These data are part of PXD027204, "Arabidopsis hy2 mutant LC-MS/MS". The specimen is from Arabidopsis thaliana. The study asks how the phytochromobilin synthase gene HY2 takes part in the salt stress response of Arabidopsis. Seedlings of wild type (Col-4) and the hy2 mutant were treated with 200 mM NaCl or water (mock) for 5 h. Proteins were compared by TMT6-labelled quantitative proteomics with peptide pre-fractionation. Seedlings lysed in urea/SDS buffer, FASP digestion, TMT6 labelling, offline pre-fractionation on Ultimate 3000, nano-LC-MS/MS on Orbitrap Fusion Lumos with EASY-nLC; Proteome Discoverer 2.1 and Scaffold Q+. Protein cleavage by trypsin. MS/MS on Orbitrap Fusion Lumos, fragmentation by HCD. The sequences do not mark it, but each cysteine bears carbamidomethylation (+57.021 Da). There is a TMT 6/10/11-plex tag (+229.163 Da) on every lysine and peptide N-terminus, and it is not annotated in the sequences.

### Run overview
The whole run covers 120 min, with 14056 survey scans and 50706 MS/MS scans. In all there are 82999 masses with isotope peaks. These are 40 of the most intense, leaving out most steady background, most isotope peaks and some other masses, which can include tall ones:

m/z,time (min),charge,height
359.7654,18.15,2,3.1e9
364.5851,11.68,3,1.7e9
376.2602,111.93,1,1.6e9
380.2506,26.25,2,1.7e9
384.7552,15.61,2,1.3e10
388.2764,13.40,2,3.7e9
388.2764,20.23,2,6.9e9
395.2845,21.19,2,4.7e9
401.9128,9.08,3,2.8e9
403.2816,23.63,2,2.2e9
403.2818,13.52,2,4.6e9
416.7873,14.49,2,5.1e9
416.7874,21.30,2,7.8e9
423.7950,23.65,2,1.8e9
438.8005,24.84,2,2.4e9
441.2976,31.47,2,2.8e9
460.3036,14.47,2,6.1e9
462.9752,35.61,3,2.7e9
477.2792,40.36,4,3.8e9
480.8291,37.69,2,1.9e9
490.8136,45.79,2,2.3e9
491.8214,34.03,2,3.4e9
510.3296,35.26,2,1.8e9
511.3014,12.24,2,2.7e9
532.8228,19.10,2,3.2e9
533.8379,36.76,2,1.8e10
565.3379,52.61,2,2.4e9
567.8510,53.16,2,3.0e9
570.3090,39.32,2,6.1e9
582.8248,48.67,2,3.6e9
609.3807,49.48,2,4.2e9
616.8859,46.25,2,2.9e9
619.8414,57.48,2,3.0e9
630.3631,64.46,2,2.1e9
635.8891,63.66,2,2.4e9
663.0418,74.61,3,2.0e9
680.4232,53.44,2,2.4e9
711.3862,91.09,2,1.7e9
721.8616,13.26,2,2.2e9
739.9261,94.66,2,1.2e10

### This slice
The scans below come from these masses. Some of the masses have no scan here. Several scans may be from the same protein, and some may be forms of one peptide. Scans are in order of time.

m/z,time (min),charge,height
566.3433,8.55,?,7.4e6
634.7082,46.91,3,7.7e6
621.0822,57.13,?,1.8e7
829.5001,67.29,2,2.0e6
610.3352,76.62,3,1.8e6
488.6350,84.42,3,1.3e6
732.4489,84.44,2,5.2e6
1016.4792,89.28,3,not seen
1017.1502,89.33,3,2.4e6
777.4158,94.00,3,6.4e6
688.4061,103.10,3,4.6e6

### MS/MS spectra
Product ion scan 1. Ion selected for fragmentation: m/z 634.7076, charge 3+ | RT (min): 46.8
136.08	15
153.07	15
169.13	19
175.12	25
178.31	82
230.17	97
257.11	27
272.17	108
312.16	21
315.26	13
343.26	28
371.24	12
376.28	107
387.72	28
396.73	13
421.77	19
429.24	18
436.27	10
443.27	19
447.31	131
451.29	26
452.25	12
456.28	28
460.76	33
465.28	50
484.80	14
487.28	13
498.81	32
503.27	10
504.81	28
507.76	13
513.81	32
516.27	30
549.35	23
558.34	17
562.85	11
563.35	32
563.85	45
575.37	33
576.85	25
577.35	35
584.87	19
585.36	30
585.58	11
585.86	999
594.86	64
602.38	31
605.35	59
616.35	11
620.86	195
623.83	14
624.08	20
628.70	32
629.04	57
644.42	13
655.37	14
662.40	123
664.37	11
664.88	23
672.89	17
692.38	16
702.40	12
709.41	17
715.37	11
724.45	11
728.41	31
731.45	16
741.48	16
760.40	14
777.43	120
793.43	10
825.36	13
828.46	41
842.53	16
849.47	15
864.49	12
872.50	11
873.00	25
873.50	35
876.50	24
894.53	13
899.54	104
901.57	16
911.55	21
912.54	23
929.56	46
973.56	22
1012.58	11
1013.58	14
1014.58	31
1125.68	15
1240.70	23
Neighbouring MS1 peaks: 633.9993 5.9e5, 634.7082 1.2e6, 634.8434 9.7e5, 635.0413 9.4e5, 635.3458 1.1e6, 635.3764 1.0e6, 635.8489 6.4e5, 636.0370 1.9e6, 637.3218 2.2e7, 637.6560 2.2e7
Candidates, best first:
1) RLLETSPVDSQAK (prob. 0.99)
Source protein: Coatomer subunit alpha-1 (At1g62020, Q94A40)
Peaks accounted for:
230.17	intact tag
312.16	internal PVD
371.24	b4++
376.28	y1
421.77	b5++
447.31	y2
456.28	b6-H2O++
465.28	b6++
487.28	y7++
504.81	b7-H2O++
513.81	b7++
558.34	y3-NH3
563.35	b8++
575.37	y3
620.86	b9++
628.70	p-H2O+++
629.04	p-NH3+++
655.37	b10-H2O++
662.40	y4
664.37	b10++
724.45	b4-NH3
728.41	b11++
741.48	b4
760.40	y5-NH3
777.43	y5
842.53	b5
876.50	y6
901.57	a6
911.55	b6-H2O
929.56	b6
973.56	y7
1125.68	b8
1240.70	b9

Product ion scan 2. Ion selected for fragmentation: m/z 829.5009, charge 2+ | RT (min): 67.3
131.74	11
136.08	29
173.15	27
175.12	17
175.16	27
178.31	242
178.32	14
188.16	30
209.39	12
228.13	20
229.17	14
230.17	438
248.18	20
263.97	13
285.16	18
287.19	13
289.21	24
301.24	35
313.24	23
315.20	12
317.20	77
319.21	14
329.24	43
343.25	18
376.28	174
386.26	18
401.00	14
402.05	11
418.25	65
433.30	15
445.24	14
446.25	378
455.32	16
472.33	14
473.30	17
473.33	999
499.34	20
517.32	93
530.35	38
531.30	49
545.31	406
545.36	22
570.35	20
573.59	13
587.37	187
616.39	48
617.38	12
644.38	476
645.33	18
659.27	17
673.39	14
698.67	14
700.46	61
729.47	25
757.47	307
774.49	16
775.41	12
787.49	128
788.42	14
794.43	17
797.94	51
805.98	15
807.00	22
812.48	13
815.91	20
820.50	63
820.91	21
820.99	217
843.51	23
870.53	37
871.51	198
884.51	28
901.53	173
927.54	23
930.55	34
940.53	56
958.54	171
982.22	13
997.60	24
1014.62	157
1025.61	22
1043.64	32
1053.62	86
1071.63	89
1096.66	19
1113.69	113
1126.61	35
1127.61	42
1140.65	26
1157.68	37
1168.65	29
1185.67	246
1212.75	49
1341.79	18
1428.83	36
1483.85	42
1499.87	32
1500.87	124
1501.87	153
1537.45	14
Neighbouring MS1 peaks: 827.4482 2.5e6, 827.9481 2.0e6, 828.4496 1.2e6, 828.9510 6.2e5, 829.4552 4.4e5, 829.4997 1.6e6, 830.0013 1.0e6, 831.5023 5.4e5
Candidates, best first:
1) SEVVLNSLNPK (prob. 0.99)
Source protein: Protein BONZAI 2 (BON2, Q5S1W2)
Peaks accounted for:
228.13	internal LN
230.17	intact tag
289.21	a1
317.20	b1
376.28	y1
418.25	a2
446.25	b2
455.32	y2-H2O
473.33	y2
517.32	a3
545.31	b3
570.35	y3-NH3
587.37	y3
616.39	a4
644.38	b4
700.46	y4
729.47	a5
757.47	b5
787.49	y5
820.50	p-H2O++
820.99	p-NH3++
843.51	a6
871.51	b6
884.51	y6-NH3
901.53	y6
930.55	a7
940.53	b7-H2O
958.54	b7
997.60	y7-NH3
1014.62	y7
1043.64	a8
1053.62	b8-H2O
1071.63	b8
1096.66	y8-NH3
1113.69	y8
1157.68	a9
1168.65	b9-NH3
1185.67	b9
1212.75	y9
1341.79	y10

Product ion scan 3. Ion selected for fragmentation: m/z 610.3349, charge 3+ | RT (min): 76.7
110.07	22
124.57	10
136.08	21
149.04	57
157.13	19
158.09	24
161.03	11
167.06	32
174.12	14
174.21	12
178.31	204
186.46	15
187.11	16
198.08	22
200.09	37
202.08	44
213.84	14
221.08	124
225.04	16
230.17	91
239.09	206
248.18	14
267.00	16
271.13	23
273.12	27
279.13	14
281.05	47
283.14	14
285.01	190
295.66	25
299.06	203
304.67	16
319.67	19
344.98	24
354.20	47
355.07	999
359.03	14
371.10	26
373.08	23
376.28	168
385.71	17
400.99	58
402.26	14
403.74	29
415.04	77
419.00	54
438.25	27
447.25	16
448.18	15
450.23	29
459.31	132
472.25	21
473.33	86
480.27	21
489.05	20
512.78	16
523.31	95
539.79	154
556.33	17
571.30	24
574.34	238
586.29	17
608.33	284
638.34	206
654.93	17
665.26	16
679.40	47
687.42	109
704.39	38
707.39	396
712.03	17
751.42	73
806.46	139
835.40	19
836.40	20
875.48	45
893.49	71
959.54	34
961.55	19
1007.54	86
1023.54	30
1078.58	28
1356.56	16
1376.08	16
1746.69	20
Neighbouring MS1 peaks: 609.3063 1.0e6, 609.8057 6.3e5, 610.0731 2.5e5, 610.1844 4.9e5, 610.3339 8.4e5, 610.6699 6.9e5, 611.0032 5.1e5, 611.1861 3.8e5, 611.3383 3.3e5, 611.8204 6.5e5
Candidates, best first:
1) YSQVVSNALDM[Oxidation]K (prob. 0.99)
Source protein: Small ribosomal subunit protein uS13z/uS13y/uS13x (RPS18A, P34788)
Peaks accounted for:
136.08	Imm-Y
230.17	intact tag
273.12	internal SNA
319.67	y3++
376.28	y1
459.31	y2-CH4SO
480.27	b2
523.31	y2
574.34	y3-CH4SO
608.33	b3
638.34	y3
679.40	a4
687.42	y4-CH4SO
707.39	b4
751.42	y4
806.46	b5
875.48	b6-H2O
893.49	b6
959.54	y7-CH4SO
1007.54	b7
1023.54	y7
1078.58	b8

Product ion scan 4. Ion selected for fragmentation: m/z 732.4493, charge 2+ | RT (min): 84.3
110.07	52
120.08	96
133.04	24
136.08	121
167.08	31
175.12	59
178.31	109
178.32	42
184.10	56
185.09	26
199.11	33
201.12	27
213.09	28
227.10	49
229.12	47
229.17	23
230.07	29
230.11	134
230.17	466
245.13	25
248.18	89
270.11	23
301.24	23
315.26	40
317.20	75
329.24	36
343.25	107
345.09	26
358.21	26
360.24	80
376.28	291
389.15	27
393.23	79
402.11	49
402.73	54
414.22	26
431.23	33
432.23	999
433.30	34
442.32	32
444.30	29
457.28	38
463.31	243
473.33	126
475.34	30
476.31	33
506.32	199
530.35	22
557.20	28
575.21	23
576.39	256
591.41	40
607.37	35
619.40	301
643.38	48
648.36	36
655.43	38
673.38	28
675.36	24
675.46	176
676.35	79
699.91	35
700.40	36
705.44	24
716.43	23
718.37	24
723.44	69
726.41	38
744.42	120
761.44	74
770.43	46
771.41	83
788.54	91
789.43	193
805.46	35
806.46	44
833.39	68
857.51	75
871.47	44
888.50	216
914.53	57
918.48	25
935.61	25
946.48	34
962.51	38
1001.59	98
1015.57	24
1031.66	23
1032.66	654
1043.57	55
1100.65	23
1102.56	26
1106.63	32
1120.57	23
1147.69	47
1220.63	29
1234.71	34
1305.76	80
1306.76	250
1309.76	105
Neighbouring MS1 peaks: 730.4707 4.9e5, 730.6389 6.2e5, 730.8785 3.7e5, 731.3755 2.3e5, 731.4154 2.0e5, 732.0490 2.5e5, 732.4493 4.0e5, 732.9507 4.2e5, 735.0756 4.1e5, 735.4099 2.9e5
Candidates, best first:
1) SDPFLVISK (prob. 0.99)
Source protein: Protein BONZAI 2 (BON2, Q5S1W2)
Peaks accounted for:
120.08	Imm-F
185.09	internal DP-CO
201.12	internal IS
213.09	internal DP
230.17	intact tag
245.13	internal PF
317.20	b1
358.21	internal PFL
376.28	y1
414.22	b2-H2O
432.23	b2
457.28	internal PFLV
463.31	y2
576.39	y3
648.36	a4
675.46	y4
676.35	b4
723.44	p-H2O++
761.44	a5
788.54	y5
789.43	b5
888.50	b6
935.61	y6
1001.59	b7
1032.66	y7
1147.69	y8

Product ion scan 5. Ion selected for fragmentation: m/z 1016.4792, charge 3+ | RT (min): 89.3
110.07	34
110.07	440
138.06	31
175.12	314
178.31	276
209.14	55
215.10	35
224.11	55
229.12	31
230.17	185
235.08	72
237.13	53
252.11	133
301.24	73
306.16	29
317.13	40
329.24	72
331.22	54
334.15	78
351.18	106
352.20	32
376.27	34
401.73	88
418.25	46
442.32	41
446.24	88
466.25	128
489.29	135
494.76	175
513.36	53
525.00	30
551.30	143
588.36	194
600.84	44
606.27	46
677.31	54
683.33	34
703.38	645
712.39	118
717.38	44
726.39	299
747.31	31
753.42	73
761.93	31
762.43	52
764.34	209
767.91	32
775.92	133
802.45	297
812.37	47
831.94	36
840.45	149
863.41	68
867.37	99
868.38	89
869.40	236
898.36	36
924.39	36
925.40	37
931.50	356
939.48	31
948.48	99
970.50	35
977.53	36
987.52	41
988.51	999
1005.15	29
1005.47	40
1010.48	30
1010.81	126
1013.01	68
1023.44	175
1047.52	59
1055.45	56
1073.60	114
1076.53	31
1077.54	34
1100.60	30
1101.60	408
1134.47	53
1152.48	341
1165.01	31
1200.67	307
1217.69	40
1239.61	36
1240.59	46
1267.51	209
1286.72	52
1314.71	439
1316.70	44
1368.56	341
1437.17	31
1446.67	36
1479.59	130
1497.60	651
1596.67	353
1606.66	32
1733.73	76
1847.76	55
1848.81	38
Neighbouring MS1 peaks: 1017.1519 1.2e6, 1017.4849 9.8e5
Candidates, best first:
1) TSAVDVEGIVNHVETDECVSACGVDR (prob. 0.99)
Source protein: PAR1 protein (At3g54040, A0A1I9LQ94)
Peaks accounted for:
110.07	Imm-H
175.12	y1
209.14	internal HV-CO
215.10	internal VD
224.11	internal NH-CO
229.12	internal VE
230.17	intact tag
237.13	internal HV
252.11	internal NH
317.13	internal CGV
331.22	b1
351.18	internal VNH
418.25	b2
446.24	y4
489.29	b3
588.36	b4
606.27	y5
677.31	y6
703.38	b5
717.38	b12-H2O++
726.39	b12++
747.31	y7-NH3
764.34	y7
775.92	b13++
802.45	b6
831.94	b14-NH3++
840.45	b14++
863.41	y8
867.37	y15++
924.39	y16++
931.50	b7
939.48	b16-H2O++
948.48	b16++
970.50	b8-H2O
988.51	b8
1010.48	p-H2O+++
1010.81	p-NH3+++
1013.01	b17++
1023.44	y9
1073.60	a9
1101.60	b9
1134.47	y10-H2O
1152.48	y10
1200.67	b10
1267.51	y11
1286.72	a11
1314.71	b11
1368.56	y12
1437.17	b25++
1479.59	y13-H2O
1497.60	y13
1596.67	y14
1733.73	y15
1847.76	y16

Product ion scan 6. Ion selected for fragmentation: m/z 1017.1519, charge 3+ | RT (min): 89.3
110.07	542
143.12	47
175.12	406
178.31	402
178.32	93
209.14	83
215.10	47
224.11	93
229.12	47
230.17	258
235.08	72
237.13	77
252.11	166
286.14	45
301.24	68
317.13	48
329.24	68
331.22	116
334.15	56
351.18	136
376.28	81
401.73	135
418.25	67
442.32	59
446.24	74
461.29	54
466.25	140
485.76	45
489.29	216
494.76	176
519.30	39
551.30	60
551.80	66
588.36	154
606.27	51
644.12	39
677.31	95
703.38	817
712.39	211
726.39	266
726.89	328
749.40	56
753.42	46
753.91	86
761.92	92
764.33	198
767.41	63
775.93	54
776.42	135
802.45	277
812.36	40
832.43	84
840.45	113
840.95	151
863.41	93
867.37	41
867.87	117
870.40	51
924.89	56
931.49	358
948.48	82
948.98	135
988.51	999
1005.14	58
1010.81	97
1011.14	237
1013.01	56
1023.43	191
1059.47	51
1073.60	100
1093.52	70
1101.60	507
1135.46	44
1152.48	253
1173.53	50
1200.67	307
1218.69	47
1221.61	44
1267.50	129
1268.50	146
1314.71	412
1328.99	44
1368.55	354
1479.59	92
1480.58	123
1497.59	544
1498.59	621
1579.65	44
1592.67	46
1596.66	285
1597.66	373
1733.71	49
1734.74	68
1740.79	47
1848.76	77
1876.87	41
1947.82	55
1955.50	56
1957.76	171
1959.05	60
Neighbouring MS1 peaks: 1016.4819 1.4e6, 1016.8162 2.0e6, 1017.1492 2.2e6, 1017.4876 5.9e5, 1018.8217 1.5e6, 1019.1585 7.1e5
Candidates, best first:
1) TSAVDVEGIVNHVETDECVSACGVDR with an M+2 precursor (prob. 0.99)
Source protein: PAR1 protein (At3g54040, A0A1I9LQ94)
Peaks accounted for:
110.07	Imm-H
175.12	y1
209.14	internal HV-CO
215.10	internal VD
224.11	internal NH-CO
229.12	internal VE
230.17	intact tag
237.13	internal HV
252.11	internal NH
286.14	internal AVD
317.13	internal CGV
331.22	b1
351.18	internal VNH
418.25	b2
446.24	y4
461.29	a3
489.29	b3
588.36	b4
606.27	y5
677.31	y6
703.38	b5
726.39	b12++
726.89	b12++ 13C
764.33	y7
767.41	b13-NH3++
802.45	b6
840.45	b14++
840.95	b14++ 13C
863.41	y8
867.37	y15++
867.87	y15++ 13C
931.49	b7
948.48	b16++
948.98	b16++ 13C
988.51	b8
1010.81	p-NH3+++
1011.14	p-NH3+++ 13C
1013.01	b17++
1023.43	y9
1073.60	a9
1101.60	b9
1152.48	y10
1200.67	b10
1267.50	y11
1268.50	y11 13C
1314.71	b11
1368.55	y12
1479.59	y13-H2O
1480.58	y13-H2O 13C
1497.59	y13
1498.59	y13 13C
1579.65	y14-NH3
1596.66	y14
1597.66	y14 13C
1733.71	y15

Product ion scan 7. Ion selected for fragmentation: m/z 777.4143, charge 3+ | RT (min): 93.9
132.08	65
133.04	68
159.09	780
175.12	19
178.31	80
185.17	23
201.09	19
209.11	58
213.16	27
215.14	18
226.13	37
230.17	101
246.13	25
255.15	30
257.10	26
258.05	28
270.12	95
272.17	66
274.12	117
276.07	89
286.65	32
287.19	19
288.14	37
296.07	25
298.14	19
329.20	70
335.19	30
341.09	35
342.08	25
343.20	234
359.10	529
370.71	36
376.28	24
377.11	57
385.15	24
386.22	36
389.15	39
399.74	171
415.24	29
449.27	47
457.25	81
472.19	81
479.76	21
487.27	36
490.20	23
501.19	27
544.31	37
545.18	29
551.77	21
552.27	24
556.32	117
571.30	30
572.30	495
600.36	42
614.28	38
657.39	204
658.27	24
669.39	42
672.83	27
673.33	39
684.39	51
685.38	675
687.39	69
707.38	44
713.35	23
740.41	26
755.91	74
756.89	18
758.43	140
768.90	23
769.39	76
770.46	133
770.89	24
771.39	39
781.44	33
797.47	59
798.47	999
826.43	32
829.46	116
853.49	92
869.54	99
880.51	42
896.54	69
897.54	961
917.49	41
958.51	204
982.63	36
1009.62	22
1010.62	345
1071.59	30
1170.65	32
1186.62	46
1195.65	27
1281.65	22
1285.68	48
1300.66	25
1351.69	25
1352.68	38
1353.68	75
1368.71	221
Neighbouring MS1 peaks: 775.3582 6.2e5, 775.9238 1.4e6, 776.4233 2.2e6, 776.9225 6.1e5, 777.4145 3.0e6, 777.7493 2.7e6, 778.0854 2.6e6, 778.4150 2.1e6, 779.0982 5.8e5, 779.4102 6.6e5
Candidates, best first:
1) AGELSAAEIDNLM[Oxidation]TIVANPR (prob. 0.90)
Source protein: Small ribosomal subunit protein uS13z/uS13y/uS13x (RPS18A, P34788)
Peaks accounted for:
175.12	y1
230.17	intact tag
255.15	y2-NH3
272.17	y2
386.22	y3
457.25	y4
487.27	b3
556.32	y5
600.36	b4
687.39	b5
740.41	b6-H2O
758.43	b6
829.46	b7
853.49	y8-CH4SO
917.49	y8
958.51	b8
1071.59	b9
1186.62	b10
1195.65	y11-CH4SO
1300.66	b11

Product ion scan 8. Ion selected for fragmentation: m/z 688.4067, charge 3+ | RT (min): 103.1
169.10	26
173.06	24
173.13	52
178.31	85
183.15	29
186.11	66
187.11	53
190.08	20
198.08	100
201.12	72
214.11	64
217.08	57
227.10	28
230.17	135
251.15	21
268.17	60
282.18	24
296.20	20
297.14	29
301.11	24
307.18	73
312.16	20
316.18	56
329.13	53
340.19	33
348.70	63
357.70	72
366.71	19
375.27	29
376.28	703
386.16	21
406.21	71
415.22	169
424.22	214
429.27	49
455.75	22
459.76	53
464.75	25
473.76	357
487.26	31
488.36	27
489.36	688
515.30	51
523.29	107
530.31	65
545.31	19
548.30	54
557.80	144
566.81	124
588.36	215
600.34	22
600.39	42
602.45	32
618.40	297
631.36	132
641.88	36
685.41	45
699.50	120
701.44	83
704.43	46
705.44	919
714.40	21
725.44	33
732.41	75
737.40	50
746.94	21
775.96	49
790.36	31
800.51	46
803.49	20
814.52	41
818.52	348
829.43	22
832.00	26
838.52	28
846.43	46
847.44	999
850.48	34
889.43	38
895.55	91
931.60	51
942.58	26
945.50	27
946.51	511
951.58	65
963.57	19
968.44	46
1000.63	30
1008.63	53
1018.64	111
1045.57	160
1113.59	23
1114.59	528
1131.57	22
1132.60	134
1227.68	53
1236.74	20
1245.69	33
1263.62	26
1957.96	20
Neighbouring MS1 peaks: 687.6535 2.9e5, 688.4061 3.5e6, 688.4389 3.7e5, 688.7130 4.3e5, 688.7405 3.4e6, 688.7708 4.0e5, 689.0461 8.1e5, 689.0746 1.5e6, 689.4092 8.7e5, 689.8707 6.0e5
Candidates, best first:
1) AQTTTDVVSLLSEIK (prob. 0.99)
Source protein: Phosphatidylinositol 4-kinase alpha 1 (PI4KA1, Q9SXA1)
Peaks accounted for:
169.10	internal VS-H2O
173.13	internal SL-CO
187.11	internal VS
201.12	internal SL
217.08	internal TD
230.17	intact tag
376.28	y1
415.22	internal TDVV
429.27	b2
489.36	y2
530.31	b3
600.39	y3-H2O
618.40	y3
631.36	b4
705.44	y4
714.40	b5-H2O
732.41	b5
800.51	y5-H2O
818.52	y5
829.43	b6-H2O
847.44	b6
931.60	y6
946.51	b7
1000.63	y7-H2O
1018.64	y7
1045.57	b8
1114.59	b9-H2O
1132.60	b9
1227.68	b10-H2O
1245.69	b10

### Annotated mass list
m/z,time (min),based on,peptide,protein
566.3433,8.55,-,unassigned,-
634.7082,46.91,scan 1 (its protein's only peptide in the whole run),RLLETSPVDSQAK,At1g62020 (rests on one peptide)
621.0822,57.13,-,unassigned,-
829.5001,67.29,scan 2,SEVVLNSLNPK,BON2
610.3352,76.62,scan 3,YSQVVSNALDM[Oxidation]K,RPS18A
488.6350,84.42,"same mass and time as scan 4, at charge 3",SDPFLVISK,BON2
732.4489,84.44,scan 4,SDPFLVISK,BON2
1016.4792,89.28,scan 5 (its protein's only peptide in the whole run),TSAVDVEGIVNHVETDECVSACGVDR,PAR1 protein (A0A1I9LQ94) (rests on one peptide)
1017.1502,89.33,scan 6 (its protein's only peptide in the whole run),TSAVDVEGIVNHVETDECVSACGVDR with an M+2 precursor,PAR1 protein (A0A1I9LQ94) (rests on one peptide)
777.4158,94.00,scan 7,AGELSAAEIDNLM[Oxidation]TIVANPR,RPS18A
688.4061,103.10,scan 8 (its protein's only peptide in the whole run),AQTTTDVVSLLSEIK,PI4KA1 (rests on one peptide)

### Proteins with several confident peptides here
- Scans 2 and 4: 2 peptides of Protein BONZAI 2 (BON2, Q5S1W2). These scans cover residues 88-98 and 214-222 of its 586 residues.
- Scans 3 and 7: 2 peptides of Small ribosomal subunit protein uS13z/uS13y/uS13x (RPS18A, P34788). These scans cover residues 56-75 and 95-106 of its 152 residues.